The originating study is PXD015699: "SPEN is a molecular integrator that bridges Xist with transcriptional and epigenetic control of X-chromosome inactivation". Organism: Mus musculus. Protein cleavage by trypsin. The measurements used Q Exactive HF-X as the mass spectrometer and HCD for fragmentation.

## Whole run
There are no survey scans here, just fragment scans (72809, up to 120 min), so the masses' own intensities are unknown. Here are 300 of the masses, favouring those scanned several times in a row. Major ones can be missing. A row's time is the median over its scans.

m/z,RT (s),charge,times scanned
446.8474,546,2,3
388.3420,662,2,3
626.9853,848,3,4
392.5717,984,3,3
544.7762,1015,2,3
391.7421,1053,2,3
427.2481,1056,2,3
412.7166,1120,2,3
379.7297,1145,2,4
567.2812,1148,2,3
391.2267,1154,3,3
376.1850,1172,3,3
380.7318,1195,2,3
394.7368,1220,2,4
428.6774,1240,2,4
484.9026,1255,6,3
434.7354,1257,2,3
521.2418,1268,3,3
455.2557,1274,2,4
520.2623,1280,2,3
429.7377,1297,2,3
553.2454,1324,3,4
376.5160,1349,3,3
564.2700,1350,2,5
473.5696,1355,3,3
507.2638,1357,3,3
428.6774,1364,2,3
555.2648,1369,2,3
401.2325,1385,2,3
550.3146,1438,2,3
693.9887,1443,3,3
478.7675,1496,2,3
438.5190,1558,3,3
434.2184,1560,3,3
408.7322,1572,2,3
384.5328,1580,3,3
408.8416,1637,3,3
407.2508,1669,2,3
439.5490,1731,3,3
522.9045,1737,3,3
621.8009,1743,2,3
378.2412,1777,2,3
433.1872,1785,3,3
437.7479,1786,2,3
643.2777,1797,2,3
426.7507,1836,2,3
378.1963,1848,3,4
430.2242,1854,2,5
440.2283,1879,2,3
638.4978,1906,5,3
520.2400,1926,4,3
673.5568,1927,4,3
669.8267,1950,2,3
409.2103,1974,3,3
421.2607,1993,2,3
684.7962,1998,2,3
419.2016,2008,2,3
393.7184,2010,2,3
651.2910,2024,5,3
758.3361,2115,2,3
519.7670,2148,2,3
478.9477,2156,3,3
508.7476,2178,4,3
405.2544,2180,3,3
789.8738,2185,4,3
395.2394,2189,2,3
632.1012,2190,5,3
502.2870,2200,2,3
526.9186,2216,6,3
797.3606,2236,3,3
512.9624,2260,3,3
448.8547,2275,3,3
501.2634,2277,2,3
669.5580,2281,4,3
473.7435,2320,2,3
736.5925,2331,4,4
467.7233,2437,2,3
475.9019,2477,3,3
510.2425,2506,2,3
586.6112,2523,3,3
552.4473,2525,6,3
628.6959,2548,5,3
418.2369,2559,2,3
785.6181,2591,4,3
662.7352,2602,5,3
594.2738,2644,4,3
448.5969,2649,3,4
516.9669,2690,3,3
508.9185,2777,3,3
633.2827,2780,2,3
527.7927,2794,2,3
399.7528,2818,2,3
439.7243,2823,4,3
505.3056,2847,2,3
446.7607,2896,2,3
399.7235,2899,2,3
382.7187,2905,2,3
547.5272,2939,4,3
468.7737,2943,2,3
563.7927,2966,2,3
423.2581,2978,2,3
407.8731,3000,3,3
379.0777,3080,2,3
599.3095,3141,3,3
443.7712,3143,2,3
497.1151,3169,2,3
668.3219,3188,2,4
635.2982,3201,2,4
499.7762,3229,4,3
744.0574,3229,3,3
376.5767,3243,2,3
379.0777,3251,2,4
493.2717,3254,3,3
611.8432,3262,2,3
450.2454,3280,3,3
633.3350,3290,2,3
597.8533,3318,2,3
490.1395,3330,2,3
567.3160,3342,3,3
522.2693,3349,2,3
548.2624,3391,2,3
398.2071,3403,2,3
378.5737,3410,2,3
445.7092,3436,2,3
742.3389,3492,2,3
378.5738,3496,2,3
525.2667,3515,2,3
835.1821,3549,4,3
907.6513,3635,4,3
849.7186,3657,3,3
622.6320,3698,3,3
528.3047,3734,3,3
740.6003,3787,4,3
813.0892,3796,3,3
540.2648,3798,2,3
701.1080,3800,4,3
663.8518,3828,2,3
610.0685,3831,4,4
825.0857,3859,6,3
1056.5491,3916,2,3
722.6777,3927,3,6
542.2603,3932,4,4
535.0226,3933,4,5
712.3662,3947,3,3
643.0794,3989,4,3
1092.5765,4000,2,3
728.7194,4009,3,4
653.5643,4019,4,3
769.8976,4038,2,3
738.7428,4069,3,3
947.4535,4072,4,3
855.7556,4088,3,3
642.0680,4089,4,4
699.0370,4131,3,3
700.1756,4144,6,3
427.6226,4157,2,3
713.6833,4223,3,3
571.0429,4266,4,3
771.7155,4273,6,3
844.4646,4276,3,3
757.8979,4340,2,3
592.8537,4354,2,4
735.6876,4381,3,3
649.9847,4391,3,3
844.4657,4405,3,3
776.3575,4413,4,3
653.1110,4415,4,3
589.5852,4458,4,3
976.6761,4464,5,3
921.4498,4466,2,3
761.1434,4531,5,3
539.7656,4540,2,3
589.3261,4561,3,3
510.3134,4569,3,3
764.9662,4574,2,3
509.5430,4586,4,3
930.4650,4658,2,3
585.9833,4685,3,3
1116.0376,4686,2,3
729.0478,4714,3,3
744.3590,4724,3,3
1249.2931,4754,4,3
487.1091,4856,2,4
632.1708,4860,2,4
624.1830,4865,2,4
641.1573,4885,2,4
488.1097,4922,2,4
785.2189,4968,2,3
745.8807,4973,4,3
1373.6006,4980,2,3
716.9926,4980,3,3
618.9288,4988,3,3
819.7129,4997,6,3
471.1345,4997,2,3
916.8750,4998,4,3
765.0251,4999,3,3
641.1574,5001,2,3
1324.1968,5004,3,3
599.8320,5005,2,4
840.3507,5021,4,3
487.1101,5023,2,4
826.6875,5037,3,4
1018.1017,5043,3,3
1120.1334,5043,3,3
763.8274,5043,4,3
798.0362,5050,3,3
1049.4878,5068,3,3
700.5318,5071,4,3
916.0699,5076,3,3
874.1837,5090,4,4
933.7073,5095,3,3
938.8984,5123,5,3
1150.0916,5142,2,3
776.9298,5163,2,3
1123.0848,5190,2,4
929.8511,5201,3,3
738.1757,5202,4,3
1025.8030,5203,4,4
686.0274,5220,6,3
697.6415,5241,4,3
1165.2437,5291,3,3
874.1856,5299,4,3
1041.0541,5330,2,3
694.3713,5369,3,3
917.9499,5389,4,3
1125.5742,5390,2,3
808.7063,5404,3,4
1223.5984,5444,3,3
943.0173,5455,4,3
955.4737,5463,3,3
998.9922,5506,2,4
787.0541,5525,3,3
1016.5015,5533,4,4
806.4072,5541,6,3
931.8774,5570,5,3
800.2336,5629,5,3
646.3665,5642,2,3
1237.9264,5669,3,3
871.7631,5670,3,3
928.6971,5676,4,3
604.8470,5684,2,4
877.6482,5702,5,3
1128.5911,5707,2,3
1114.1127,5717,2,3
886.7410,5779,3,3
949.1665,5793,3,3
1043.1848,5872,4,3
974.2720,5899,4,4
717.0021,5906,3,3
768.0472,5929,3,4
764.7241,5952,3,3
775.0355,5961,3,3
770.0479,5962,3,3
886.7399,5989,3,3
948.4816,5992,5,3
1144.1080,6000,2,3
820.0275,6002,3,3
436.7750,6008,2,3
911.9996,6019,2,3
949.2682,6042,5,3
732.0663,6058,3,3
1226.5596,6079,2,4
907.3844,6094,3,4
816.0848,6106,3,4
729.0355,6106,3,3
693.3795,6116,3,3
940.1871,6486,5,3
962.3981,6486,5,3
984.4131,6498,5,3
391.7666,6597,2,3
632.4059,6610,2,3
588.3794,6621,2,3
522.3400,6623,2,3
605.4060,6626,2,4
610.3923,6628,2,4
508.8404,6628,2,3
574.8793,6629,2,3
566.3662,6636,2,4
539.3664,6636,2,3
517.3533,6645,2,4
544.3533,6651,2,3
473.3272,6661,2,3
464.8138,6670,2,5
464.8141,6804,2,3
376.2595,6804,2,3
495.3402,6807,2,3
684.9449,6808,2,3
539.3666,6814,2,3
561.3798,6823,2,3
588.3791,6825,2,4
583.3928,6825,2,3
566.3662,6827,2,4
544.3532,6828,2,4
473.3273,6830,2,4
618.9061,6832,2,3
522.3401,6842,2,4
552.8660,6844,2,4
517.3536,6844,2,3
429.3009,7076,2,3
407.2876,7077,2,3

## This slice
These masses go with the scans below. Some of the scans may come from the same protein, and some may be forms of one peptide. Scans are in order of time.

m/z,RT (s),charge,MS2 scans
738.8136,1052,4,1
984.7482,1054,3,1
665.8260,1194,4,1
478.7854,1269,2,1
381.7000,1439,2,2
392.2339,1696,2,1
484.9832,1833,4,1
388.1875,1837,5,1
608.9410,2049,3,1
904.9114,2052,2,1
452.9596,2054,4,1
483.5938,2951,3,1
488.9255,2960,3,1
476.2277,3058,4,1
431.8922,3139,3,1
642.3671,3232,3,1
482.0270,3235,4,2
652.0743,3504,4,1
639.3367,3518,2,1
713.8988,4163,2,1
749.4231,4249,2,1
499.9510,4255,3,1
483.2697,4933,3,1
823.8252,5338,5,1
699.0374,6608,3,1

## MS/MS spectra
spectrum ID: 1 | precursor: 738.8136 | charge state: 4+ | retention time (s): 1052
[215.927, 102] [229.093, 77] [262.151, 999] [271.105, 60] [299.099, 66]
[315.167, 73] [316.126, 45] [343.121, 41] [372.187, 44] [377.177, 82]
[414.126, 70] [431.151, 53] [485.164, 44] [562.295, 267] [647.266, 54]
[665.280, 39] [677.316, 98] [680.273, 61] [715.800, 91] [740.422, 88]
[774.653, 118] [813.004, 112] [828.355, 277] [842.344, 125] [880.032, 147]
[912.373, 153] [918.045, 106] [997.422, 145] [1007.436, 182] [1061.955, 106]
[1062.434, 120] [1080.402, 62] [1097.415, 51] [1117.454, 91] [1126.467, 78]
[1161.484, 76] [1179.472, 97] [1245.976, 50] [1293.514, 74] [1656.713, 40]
Best candidate: SLNGGSDAQESNHPQHNGDSNEDGKDSR [99%]
Identified fragments:
* 229.093 = internal NGG
* 262.151 = y2
* 315.167 = b3
* 316.126 = internal NGGS
* 372.187 = b4
* 377.177 = y3
* 562.295 = y5
* 647.266 = y12^2+
* 665.280 = y18^3+
* 677.316 = y6
* 715.800 = y13^2+
* 774.653 = y21^3+
* 813.004 = y22^3+
* 828.355 = y15^2+
* 880.032 = y25^3+
* 918.045 = y26^3+
* 997.422 = y18^2+
* 1007.436 = y9
* 1061.955 = y19^2+
* 1117.454 = y20-NH3^2+
* 1161.484 = y21^2+
* 1179.472 = y11
* 1293.514 = y12

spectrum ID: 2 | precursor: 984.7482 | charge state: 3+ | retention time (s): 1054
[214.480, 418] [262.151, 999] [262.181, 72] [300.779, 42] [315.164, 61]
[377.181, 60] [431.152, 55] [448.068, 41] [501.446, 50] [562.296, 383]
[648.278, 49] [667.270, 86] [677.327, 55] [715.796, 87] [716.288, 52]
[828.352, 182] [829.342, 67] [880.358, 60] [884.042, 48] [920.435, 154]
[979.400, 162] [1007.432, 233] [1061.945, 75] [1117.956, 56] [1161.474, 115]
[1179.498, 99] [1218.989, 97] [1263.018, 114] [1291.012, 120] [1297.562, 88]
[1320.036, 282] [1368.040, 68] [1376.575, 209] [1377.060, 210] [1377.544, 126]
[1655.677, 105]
The same neutral mass as scan 1, in a different charge state and at about the same time. The peaks in common include that scan's y3, y5, y6, y9, y13^2+, y15^2+, y19^2+ and y21^2+.
Best candidate: SLNGGSDAQESNHPQHNGDSNEDGKDSR [99%]
Identified fragments:
* 262.151 = y2
* 315.164 = b3
* 377.181 = y3
* 562.296 = y5
* 677.327 = y6
* 715.796 = y13^2+
* 828.352 = y15^2+
* 1007.432 = y9
* 1061.945 = y19^2+
* 1161.474 = y21^2+
* 1179.498 = y11
* 1218.989 = y22^2+
* 1291.012 = y24^2+
* 1297.562 = b13
* 1368.040 = y26-NH3^2+
* 1376.575 = y26^2+
* 1377.544 = b14-NH3
* 1655.677 = y15

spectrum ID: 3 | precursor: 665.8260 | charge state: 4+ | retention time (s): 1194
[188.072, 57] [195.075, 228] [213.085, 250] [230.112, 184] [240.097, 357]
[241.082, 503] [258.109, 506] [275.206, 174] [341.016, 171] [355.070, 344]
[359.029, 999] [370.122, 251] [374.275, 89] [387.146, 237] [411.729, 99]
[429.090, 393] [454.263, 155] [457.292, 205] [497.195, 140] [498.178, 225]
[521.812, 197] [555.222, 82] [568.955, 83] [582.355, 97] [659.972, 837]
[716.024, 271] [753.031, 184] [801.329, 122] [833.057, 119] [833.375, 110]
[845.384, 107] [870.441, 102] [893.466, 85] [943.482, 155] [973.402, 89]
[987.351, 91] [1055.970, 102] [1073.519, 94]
Best candidate: QEEQMETEQQNKDEGKKPEVKK [90%]
Identified fragments:
* 230.112 = a2
* 240.097 = b2-H2O
* 241.082 = b2-NH3
* 258.109 = b2
* 275.206 = y2
* 370.122 = b3-NH3
* 374.275 = y3
* 387.146 = b3
* 454.263 = internal KPEV
* 457.292 = y8^2+
* 497.195 = b4-H2O
* 498.178 = b4-NH3
* 521.812 = y9^2+
* 582.355 = y5-H2O
* 716.024 = y18^3+
* 801.329 = b13-NH3^2+
* 943.482 = y16^2+
* 987.351 = b8-H2O
* 1073.519 = y18^2+

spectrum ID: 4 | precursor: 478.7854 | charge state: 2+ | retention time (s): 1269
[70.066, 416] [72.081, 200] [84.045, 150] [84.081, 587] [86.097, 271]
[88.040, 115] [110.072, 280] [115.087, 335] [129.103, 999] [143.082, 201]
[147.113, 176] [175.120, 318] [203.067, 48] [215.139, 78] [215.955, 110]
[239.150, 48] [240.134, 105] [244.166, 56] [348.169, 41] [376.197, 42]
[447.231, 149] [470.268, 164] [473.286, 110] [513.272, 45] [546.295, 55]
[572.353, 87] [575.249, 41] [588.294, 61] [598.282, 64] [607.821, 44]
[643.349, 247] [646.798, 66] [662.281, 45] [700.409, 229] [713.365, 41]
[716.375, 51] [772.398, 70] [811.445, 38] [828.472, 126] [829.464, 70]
Best candidate: KQQVGLQR [99%]
Identified fragments:
* 72.081 = Imm-V
* 84.045 = Imm-Q-NH3
* 84.081 = Imm-K-NH3
* 86.097 = Imm-L/I
* 175.120 = y1
* 239.150 = b2-H2O
* 240.134 = b2-NH3
* 473.286 = y4
* 572.353 = y5
* 700.409 = y6
* 811.445 = y7-NH3
* 828.472 = y7

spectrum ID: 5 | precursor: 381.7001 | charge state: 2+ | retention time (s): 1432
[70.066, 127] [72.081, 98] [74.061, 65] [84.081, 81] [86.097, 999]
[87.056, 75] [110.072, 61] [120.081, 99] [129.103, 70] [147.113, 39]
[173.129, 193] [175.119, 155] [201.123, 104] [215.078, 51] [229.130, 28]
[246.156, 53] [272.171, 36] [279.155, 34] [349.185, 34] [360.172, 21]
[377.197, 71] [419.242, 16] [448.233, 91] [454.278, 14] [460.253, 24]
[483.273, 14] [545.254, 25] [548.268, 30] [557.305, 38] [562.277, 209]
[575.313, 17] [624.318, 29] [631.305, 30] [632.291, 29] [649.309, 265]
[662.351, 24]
Best candidate: LSNAMAR [99%]
Identified fragments:
* 86.097 = Imm-L/I
* 87.056 = Imm-N
* 173.129 = a2
* 175.119 = y1
* 201.123 = b2
* 229.130 = y2-NH3
* 246.156 = y2
* 360.172 = y3-NH3
* 377.197 = y3
* 448.233 = y4
* 545.254 = y5-NH3
* 562.277 = y5
* 649.309 = y6

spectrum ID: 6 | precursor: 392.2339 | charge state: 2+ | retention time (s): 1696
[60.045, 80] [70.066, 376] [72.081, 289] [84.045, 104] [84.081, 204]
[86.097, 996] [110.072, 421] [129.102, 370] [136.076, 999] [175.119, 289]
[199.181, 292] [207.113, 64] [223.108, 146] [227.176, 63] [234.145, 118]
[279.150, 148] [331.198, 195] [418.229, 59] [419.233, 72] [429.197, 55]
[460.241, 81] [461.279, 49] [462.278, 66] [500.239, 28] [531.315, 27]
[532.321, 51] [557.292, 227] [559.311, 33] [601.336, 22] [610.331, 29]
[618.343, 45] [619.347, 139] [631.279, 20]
Best candidate: unidentified

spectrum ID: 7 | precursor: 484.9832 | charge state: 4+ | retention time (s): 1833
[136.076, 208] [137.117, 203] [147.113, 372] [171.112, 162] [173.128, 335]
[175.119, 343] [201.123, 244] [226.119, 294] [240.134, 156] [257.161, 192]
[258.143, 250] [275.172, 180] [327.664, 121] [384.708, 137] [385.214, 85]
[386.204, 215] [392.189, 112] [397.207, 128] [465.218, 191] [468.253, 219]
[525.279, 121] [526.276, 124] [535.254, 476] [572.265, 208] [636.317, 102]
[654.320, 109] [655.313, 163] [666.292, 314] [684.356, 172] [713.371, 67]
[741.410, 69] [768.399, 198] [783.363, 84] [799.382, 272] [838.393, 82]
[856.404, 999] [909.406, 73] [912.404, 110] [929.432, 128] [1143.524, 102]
Best candidate: KRQEEEEVDKMMEQK [99%]
Identified fragments:
* 147.113 = y1
* 257.161 = y2-H2O
* 258.143 = y2-NH3
* 275.172 = y2
* 327.664 = b5-NH3^2+
* 386.204 = y3-H2O
* 392.189 = b6-NH3^2+
* 465.218 = b7^2+
* 525.279 = b4-NH3
* 535.254 = y4
* 572.265 = b9^2+
* 636.317 = b10^2+
* 654.320 = b5-NH3
* 666.292 = y5
* 783.363 = b6-NH3
* 909.406 = y7
* 912.404 = b7-NH3
* 929.432 = b7
* 1143.524 = b9

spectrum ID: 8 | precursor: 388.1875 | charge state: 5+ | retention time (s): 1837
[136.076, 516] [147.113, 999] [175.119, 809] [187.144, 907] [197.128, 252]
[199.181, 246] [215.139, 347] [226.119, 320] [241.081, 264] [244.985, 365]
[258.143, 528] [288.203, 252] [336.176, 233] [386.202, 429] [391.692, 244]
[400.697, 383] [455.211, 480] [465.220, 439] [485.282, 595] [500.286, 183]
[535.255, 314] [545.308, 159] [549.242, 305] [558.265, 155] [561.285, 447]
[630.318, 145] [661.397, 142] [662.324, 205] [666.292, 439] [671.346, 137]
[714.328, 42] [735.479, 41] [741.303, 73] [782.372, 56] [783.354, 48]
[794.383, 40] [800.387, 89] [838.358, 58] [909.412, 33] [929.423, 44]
The same neutral mass as scan 7, at another charge and at about the same time. Recurring here: that scan's b7, b7^2+, y1, y4, y5 and y7.
Best candidate: KRQEEEEVDKMMEQK [99%]
Identified fragments:
* 147.113 = y1
* 258.143 = y2-NH3
* 336.176 = b5^2+
* 386.202 = y3-H2O
* 391.692 = b6-H2O^2+
* 400.697 = b6^2+
* 455.211 = y7^2+
* 465.220 = b7^2+
* 535.255 = y4
* 666.292 = y5
* 671.346 = b5
* 782.372 = b6-H2O
* 783.354 = b6-NH3
* 794.383 = y6
* 800.387 = b6
* 909.412 = y7
* 929.423 = b7

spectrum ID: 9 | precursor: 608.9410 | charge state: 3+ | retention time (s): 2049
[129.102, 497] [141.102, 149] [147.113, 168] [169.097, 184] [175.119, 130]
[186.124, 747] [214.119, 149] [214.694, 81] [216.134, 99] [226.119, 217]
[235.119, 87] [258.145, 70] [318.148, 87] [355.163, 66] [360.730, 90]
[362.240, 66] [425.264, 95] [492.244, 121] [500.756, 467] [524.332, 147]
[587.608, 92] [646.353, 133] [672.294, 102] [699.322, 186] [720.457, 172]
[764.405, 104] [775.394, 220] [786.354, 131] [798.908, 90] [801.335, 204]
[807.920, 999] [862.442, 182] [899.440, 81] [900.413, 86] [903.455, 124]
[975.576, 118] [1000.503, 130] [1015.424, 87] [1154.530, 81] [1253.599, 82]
Best candidate: RQEEEEVDKM[Oxidation]MEQK [45%] or RQEEEEVDKMM[Oxidation]EQK [45%]
Localization is not certain.
Identified fragments (first sequence):
* 129.102 = y1-H2O
* 147.113 = y1
* 258.145 = y2-NH3
* 587.608 = parent-CH4SO^3+
* 672.294 = b5
* 801.335 = b6
* 900.413 = b7
* 1015.424 = b8

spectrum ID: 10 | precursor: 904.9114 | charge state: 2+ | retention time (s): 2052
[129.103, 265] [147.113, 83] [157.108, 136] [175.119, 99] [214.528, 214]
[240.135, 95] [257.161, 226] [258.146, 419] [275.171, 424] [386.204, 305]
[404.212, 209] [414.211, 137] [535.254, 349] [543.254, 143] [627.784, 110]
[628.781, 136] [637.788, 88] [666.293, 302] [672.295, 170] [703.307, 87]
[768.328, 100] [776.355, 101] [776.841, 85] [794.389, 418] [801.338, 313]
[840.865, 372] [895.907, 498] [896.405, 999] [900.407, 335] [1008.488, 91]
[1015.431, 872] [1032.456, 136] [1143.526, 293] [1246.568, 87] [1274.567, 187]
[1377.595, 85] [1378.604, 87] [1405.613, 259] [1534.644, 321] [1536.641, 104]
Against scan 8, the neutral mass is about 128.09 Da lighter. Shared peaks include scan 8's y1, y4, y5 and y6. Shifted by that mass: scan 8's b5 to 543.254 (b4 here), b6 to 672.295 (b5 here), b7 to 801.338 (b6 here).
Best candidate: RQEEEEVDKMMEQK [99%]
Identified fragments:
* 129.103 = y1-H2O
* 147.113 = y1
* 257.161 = y2-H2O
* 258.146 = y2-NH3
* 275.171 = y2
* 386.204 = y3-H2O
* 404.212 = y3
* 414.211 = b3
* 535.254 = y4
* 543.254 = b4
* 628.781 = b10-H2O^2+
* 637.788 = b10^2+
* 666.293 = y5
* 672.295 = b5
* 703.307 = b11^2+
* 794.389 = y6
* 801.338 = b6
* 895.907 = parent-H2O^2+
* 896.405 = parent-NH3^2+
* 900.407 = b7
* 1008.488 = y8
* 1015.431 = b8
* 1143.526 = b9
* 1246.568 = a10
* 1274.567 = b10
* 1377.595 = y11-H2O
* 1378.604 = y11-H2O isotope
* 1405.613 = b11
* 1534.644 = b12

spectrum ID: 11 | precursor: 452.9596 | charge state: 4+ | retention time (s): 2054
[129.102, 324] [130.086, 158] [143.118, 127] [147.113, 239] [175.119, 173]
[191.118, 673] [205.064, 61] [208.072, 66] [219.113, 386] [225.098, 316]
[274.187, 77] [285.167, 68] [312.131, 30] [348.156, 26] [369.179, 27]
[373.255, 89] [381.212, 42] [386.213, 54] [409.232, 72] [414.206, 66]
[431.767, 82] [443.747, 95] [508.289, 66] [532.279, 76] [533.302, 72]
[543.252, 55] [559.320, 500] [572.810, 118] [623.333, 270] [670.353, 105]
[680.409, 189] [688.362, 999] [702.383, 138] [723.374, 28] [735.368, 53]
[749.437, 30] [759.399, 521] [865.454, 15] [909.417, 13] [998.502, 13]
Same neutral mass as scan 10, in a different charge state and at about the same time. Recurring here: scan 10's b3, b4 and y1.
Best candidate: RQEEEEVDKMMEQK [90%]
Identified fragments:
* 129.102 = y1-H2O
* 130.086 = y1-NH3
* 147.113 = y1
* 285.167 = b2
* 386.213 = a3
* 414.206 = b3
* 543.252 = b4
* 909.417 = y7

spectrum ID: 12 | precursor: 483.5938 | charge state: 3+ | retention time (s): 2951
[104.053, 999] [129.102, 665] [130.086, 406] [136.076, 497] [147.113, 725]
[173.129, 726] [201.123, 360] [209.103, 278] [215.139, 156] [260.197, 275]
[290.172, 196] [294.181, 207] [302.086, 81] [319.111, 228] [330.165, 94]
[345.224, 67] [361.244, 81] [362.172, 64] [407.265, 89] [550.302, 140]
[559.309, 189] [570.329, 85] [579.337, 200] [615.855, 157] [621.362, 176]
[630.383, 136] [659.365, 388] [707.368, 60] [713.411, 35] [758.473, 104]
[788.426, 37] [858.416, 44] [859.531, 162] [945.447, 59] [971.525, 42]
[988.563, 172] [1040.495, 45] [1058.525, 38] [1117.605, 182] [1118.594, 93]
Best candidate: MSLEETKEQILK [99%]
Identified fragments:
* 104.053 = Imm-M
* 129.102 = y1-H2O
* 130.086 = y1-NH3
* 147.113 = y1
* 173.129 = internal SL-CO
* 201.123 = internal SL
* 260.197 = y2
* 330.165 = internal SLE
* 550.302 = y9-H2O^2+
* 559.309 = y9^2+
* 615.855 = y10^2+
* 630.383 = y5
* 659.365 = y11^2+
* 758.473 = y6
* 859.531 = y7
* 971.525 = y8-NH3
* 988.563 = y8
* 1117.605 = y9

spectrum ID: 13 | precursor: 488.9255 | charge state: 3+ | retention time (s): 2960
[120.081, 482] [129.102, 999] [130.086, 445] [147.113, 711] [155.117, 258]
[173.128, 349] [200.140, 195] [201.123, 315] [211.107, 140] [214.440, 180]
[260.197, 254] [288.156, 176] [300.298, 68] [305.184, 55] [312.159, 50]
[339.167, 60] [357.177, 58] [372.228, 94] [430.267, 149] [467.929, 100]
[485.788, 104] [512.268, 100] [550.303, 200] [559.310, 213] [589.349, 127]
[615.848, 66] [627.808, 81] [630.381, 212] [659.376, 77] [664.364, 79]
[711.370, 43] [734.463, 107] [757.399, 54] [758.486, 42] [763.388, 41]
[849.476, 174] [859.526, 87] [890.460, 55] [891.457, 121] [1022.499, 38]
Compared with scan 12, this peptide measures about 16.00 Da heavier. Recurring here: scan 12's y1, y2, y5, y6, y7, y9^2+ and y10^2+.
Best candidate: M[Oxidation]SLEETKEQILK [99%]
Identified fragments:
* 129.102 = y1-H2O
* 130.086 = y1-NH3
* 147.113 = y1
* 260.197 = y2
* 430.267 = y7^2+
* 485.788 = y8-H2O^2+
* 550.303 = y9-H2O^2+
* 559.310 = y9^2+
* 615.848 = y10^2+
* 630.381 = y5
* 758.486 = y6
* 859.526 = y7

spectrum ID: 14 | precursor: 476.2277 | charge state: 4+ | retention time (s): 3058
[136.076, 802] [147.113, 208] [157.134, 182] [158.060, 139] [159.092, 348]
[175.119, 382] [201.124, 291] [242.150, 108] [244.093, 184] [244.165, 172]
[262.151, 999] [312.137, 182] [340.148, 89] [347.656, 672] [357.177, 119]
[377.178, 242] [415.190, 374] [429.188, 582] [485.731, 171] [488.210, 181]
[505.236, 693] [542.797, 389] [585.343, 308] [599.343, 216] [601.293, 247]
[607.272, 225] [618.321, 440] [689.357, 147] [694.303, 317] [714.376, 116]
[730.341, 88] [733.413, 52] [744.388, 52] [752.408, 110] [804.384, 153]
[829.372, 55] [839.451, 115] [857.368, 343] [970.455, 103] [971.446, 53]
Best candidate: HGGHSFAYLQDALQDSR [99%]
Identified fragments:
* 136.076 = Imm-Y
* 175.119 = y1
* 242.150 = internal LQ
* 244.093 = internal QD
* 262.151 = y2
* 312.137 = b6^2+
* 347.656 = b7^2+
* 357.177 = internal LQD
* 377.178 = y3
* 429.188 = b8^2+
* 485.731 = b9^2+
* 488.210 = y4-NH3
* 505.236 = y4
* 601.293 = y5-NH3
* 607.272 = b11^2+
* 618.321 = y5
* 689.357 = y6
* 694.303 = b7
* 804.384 = y7
* 829.372 = a8
* 857.368 = b8
* 970.455 = b9

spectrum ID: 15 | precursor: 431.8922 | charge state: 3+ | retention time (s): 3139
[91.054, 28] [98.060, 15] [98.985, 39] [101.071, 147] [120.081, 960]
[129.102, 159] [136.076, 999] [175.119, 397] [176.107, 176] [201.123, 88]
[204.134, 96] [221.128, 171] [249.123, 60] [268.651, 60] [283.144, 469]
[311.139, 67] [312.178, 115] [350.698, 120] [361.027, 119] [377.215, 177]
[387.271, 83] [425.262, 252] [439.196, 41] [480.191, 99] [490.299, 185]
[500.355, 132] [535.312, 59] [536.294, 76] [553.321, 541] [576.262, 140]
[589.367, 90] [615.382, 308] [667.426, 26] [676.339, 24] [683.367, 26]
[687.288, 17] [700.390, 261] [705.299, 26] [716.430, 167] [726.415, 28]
Best candidate: QM[Oxidation]FGPQVLTTR [99%]
Identified fragments:
* 101.071 = a1
* 120.081 = Imm-F
* 175.119 = y1
* 377.215 = y3
* 480.191 = b4
* 490.299 = y4
* 589.367 = y5
* 687.288 = b6-H2O
* 705.299 = b6
Further peaks fit a co-eluting peptide: FTDILVR/2 at m/z 432.25, with b2 249.123, y3 387.271, y4 500.355, y5 615.382, y6 716.430

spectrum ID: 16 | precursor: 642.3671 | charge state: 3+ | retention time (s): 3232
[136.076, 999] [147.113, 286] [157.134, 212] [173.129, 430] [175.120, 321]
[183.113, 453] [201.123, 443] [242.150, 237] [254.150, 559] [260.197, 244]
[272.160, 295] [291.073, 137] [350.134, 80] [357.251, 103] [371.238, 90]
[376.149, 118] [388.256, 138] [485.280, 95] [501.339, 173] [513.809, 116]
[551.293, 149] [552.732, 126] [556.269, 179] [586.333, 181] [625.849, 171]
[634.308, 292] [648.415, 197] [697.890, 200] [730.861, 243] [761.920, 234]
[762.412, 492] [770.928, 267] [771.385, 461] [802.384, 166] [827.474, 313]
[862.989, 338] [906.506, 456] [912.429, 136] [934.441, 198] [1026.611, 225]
Best candidate: LSALQEEKHQLFLQLK [99%]
Identified fragments:
* 147.113 = y1
* 173.129 = a2
* 183.113 = b2-H2O
* 201.123 = b2
* 242.150 = internal LQ
* 254.150 = b3-H2O
* 260.197 = y2
* 272.160 = b3
* 388.256 = y3
* 501.339 = y4
* 513.809 = y8^2+
* 697.890 = y11-H2O^2+
* 761.920 = y12-H2O^2+
* 762.412 = y12-NH3^2+
* 770.928 = y12^2+
* 771.385 = b7
* 827.474 = y13^2+
* 862.989 = y14^2+
* 906.506 = y15^2+
* 1026.611 = y8

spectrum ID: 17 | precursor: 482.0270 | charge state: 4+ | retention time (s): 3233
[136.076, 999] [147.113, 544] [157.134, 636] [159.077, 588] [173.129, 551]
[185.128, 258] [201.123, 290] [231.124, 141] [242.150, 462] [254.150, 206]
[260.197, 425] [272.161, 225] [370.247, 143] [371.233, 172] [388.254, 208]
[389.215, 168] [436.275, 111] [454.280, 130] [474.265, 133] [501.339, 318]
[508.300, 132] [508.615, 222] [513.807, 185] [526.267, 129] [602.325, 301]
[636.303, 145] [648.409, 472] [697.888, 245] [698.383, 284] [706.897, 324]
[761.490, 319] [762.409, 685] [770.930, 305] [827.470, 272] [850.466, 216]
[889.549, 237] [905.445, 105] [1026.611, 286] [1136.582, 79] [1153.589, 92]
Same neutral mass as scan 16, in a different charge state and at about the same time. Shared peaks include that scan's y1, y2, y3, y4, y8, y8^2+, y12^2+ and y13^2+.
Best candidate: LSALQEEKHQLFLQLK [99%]
Identified fragments:
* 147.113 = y1
* 157.134 = internal AL-CO
* 159.077 = internal SA
* 173.129 = a2
* 185.128 = internal AL
* 201.123 = b2
* 242.150 = internal LQ
* 254.150 = b3-H2O
* 260.197 = y2
* 272.161 = b3
* 370.247 = y3-H2O
* 388.254 = y3
* 501.339 = y4
* 513.807 = y8^2+
* 648.409 = y5
* 697.888 = y11-H2O^2+
* 698.383 = y11-NH3^2+
* 706.897 = y11^2+
* 761.490 = y6
* 762.409 = y12-NH3^2+
* 770.930 = y12^2+
* 827.470 = y13^2+
* 889.549 = y7
* 1026.611 = y8

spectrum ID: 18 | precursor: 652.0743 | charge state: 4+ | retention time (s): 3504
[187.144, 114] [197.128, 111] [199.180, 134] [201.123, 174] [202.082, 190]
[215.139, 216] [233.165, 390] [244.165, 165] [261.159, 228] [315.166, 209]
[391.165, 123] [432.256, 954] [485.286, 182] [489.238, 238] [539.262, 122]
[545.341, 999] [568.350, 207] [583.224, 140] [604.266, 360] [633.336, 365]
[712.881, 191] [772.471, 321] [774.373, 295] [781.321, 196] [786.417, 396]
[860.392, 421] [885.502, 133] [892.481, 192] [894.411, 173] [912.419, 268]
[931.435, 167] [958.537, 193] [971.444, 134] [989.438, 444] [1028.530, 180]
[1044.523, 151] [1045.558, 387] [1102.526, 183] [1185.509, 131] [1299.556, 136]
Best candidate: FLGSEGSGNGQFLRPQGVAVDQEGR [90%]
Identified fragments:
* 202.082 = internal GSG
* 233.165 = a2
* 261.159 = b2
* 489.238 = y4
* 604.266 = y5
* 712.881 = y13^2+
* 774.373 = y7
* 786.417 = y14^2+
Further peaks fit a co-eluting peptide: EGYHNPTISGENLIGLSR/3 at m/z 653.00, with y4 432.256, y5 545.341, y7 772.471, b8 912.419, y10 1045.558, b11 1185.509, b12 1299.556

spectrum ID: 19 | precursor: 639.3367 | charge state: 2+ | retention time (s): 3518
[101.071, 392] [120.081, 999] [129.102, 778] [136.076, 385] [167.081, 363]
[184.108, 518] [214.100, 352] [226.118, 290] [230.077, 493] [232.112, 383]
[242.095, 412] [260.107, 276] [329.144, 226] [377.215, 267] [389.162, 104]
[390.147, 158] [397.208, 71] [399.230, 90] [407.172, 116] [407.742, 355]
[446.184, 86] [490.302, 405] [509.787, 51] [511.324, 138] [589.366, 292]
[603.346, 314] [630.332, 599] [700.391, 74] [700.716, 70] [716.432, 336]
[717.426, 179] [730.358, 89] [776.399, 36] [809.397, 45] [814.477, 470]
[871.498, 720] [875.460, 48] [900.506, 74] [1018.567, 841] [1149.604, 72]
Against scan 15, the neutral mass is about 16.00 Da lighter. The peaks in common include that scan's y3, y4 and y5.
Best candidate: QMFGPQVLTTR [99%]
Identified fragments:
* 101.071 = a1
* 120.081 = Imm-F
* 226.118 = internal PQ
* 232.112 = a2
* 242.095 = b2-H2O
* 260.107 = b2
* 377.215 = y3
* 389.162 = b3-H2O
* 390.147 = b3-NH3
* 399.230 = y7-NH3^2+
* 407.172 = b3
* 407.742 = y7^2+
* 446.184 = b4-H2O
* 490.302 = y4
* 509.787 = y9^2+
* 589.366 = y5
* 630.332 = parent-H2O^2+
* 700.391 = y6-NH3
* 717.426 = y6
* 814.477 = y7
* 871.498 = y8
* 1018.567 = y9
* 1149.604 = y10

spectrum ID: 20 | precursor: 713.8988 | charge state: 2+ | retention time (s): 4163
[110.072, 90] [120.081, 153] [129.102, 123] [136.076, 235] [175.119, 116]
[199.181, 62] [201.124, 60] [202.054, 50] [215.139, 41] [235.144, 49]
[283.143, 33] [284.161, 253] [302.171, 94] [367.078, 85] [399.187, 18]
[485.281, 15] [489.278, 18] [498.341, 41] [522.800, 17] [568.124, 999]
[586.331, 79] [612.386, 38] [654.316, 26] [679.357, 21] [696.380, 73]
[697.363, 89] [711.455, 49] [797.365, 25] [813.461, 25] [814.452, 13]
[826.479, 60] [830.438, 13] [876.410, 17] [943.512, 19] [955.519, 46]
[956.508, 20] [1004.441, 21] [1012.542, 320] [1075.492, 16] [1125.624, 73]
Best candidate: STLIGEDVNPLIR [98%]
Identified fragments:
* 175.119 = y1
* 284.161 = b3-H2O
* 302.171 = b3
* 498.341 = y4
* 612.386 = y5
* 711.455 = y6
* 826.479 = y7
* 955.519 = y8
* 1012.542 = y9
* 1125.624 = y10

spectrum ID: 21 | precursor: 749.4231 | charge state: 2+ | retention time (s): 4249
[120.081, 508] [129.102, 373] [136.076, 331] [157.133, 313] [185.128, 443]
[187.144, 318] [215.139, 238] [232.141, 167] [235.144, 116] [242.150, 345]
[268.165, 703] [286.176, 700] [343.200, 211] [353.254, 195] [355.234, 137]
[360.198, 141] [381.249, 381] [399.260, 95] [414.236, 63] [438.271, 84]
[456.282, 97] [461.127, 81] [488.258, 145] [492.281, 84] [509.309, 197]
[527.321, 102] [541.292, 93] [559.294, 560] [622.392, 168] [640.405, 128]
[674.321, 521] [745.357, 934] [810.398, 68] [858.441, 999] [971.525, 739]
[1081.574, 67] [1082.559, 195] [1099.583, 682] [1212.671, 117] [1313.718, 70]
Best candidate: ALTIQLLADAQQGR [99%]
Identified fragments:
* 157.133 = a2
* 185.128 = b2
* 187.144 = internal LT-CO
* 215.139 = internal LT
* 232.141 = y2
* 242.150 = internal IQ
* 268.165 = b3-H2O
* 286.176 = b3
* 343.200 = internal TIQ
* 355.234 = internal IQL
* 360.198 = y3
* 381.249 = b4-H2O
* 399.260 = b4
* 456.282 = internal LTIQ
* 488.258 = y4
* 509.309 = b5-H2O
* 527.321 = b5
* 541.292 = y10-H2O^2+
* 559.294 = y5
* 622.392 = b6-H2O
* 640.405 = b6
* 674.321 = y6
* 745.357 = y7
* 858.441 = y8
* 971.525 = y9
* 1081.574 = y10-H2O
* 1082.559 = y10-NH3
* 1099.583 = y10
* 1212.671 = y11
* 1313.718 = y12

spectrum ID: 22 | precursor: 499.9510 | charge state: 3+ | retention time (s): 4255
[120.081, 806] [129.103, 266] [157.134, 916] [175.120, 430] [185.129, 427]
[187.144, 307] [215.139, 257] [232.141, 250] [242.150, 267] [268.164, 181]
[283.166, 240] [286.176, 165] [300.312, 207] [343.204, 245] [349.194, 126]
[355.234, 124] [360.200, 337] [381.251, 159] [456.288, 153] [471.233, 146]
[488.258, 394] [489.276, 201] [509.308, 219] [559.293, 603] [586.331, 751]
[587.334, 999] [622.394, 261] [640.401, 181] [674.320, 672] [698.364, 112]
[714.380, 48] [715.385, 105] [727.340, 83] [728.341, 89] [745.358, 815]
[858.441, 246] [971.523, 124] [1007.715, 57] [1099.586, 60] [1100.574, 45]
The same neutral mass as scan 21, at another charge and at about the same time. The peaks in common include that scan's y3, y4, y5, y6, y7, y8, y9 and y10.
Best candidate: ALTIQLLADAQQGR [99%]
Identified fragments:
* 157.134 = a2
* 175.120 = y1
* 185.129 = b2
* 187.144 = internal LT-CO
* 215.139 = internal LT
* 232.141 = y2
* 242.150 = internal IQ
* 268.164 = b3-H2O
* 286.176 = b3
* 355.234 = internal IQL
* 360.200 = y3
* 381.251 = b4-H2O
* 471.233 = y4-NH3
* 488.258 = y4
* 509.308 = b5-H2O
* 559.293 = y5
* 622.394 = b6-H2O
* 640.401 = b6
* 674.320 = y6
* 727.340 = y7-H2O
* 745.358 = y7
* 858.441 = y8
* 971.523 = y9
* 1099.586 = y10

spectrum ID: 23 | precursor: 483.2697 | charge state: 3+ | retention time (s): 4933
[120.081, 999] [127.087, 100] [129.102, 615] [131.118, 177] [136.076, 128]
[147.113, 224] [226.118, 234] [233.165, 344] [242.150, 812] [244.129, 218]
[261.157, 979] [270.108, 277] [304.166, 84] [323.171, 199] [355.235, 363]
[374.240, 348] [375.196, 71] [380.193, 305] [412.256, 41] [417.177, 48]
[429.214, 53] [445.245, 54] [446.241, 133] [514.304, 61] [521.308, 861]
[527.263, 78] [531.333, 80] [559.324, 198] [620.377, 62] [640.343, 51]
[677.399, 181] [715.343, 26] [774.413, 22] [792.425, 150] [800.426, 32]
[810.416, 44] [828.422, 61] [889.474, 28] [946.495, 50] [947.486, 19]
Best candidate: IQLFGPDGVFLNK [99%]
Identified fragments:
* 120.081 = Imm-F
* 129.102 = y1-H2O
* 147.113 = y1
* 242.150 = b2
* 244.129 = y2-NH3
* 261.157 = y2
* 270.108 = internal GPD
* 304.166 = internal GVF
* 355.235 = b3
* 374.240 = y3
* 417.177 = internal FGPD
* 445.245 = y8^2+
* 446.241 = internal QLFG
* 521.308 = y4
* 559.324 = b5
* 620.377 = y5
* 677.399 = y6
* 774.413 = y7-H2O
* 792.425 = y7
* 800.426 = a8
* 810.416 = b8-H2O
* 828.422 = b8
* 889.474 = y8
* 946.495 = y9

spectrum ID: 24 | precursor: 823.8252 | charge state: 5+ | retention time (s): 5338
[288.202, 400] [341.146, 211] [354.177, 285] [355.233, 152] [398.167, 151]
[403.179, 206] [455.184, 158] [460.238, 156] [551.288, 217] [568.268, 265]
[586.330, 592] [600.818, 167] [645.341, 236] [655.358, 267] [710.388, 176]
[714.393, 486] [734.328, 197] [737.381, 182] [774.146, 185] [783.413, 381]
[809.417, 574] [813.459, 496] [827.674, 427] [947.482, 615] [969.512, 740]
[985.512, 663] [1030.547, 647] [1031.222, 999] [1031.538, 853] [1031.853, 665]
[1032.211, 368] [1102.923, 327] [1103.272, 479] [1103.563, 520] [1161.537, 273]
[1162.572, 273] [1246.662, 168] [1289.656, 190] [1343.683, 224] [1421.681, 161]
Best candidate: LQLGGPAGDPQQIDAYLEDLLKEDRLPTALHEKSPESA [60%]
Identified fragments:
* 355.233 = b3
* 403.179 = y4
* 809.417 = b9
* 947.482 = y25^3+
* 1162.572 = b12

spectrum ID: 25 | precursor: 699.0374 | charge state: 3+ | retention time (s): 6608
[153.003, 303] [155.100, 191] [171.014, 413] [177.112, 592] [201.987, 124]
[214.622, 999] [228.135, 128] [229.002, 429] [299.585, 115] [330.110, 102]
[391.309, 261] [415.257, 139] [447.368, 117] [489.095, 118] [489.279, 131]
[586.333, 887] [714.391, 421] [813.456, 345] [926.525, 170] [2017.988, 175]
Best candidate: unidentified

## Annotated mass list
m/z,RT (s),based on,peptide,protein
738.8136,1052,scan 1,SLNGGSDAQESNHPQHNGDSNEDGKDSR,Psip1
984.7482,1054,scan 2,SLNGGSDAQESNHPQHNGDSNEDGKDSR,Psip1
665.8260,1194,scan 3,QEEQMETEQQNKDEGKKPEVKK,Psip1
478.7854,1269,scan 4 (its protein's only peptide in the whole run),KQQVGLQR,Mbd1 (rests on one peptide)
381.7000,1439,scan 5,LSNAMAR,Gps2
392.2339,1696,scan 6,unknown,-
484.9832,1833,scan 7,KRQEEEEVDKMMEQK,Gps2
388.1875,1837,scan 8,KRQEEEEVDKMMEQK,Gps2
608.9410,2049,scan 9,RQEEEEVDKM[Oxidation]MEQK (site uncertain),Gps2
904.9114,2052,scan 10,RQEEEEVDKMMEQK,Gps2
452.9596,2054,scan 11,RQEEEEVDKMMEQK,Gps2
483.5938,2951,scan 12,MSLEETKEQILK,Gps2
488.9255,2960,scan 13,M[Oxidation]SLEETKEQILK,Gps2
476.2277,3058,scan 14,HGGHSFAYLQDALQDSR,Trim71
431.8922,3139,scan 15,QM[Oxidation]FGPQVLTTR,Gps2
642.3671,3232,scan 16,LSALQEEKHQLFLQLK,Gps2
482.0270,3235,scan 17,LSALQEEKHQLFLQLK,Gps2
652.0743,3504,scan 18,FLGSEGSGNGQFLRPQGVAVDQEGR,Trim71
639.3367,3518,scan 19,QMFGPQVLTTR,Gps2
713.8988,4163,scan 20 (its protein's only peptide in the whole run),STLIGEDVNPLIR,Msh3 (rests on one peptide)
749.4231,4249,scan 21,ALTIQLLADAQQGR,Trim71
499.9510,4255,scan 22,ALTIQLLADAQQGR,Trim71
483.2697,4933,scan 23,IQLFGPDGVFLNK,Trim71
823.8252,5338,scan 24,LQLGGPAGDPQQIDAYLEDLLKEDRLPTALHEKSPESA (uncertain),"Morc1, if the peptide is right"
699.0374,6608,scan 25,unknown,-

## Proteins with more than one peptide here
- Scans 1, 2 and 3: 2 peptides of PC4 and SFRS1-interacting protein (Psip1, Q99JF8). These scans cover residues 316-337 and 475-502 of its 528 residues.
- Scans 5, 7, 8, 9, 10, 11, 12, 13, 15, 16, 17 and 19: 6 peptides of G protein pathway suppressor 2 (Gps2, Q921N8). These scans cover residues 10-16, 29-43, 60-71, 76-91 and 152-162 of its 327 residues.
- Scans 14, 18, 21, 22 and 23: 4 peptides of E3 ubiquitin-protein ligase TRIM71 (Trim71, Q1PSW8). These scans cover residues 293-323, 711-723 and 770-794 of its 855 residues.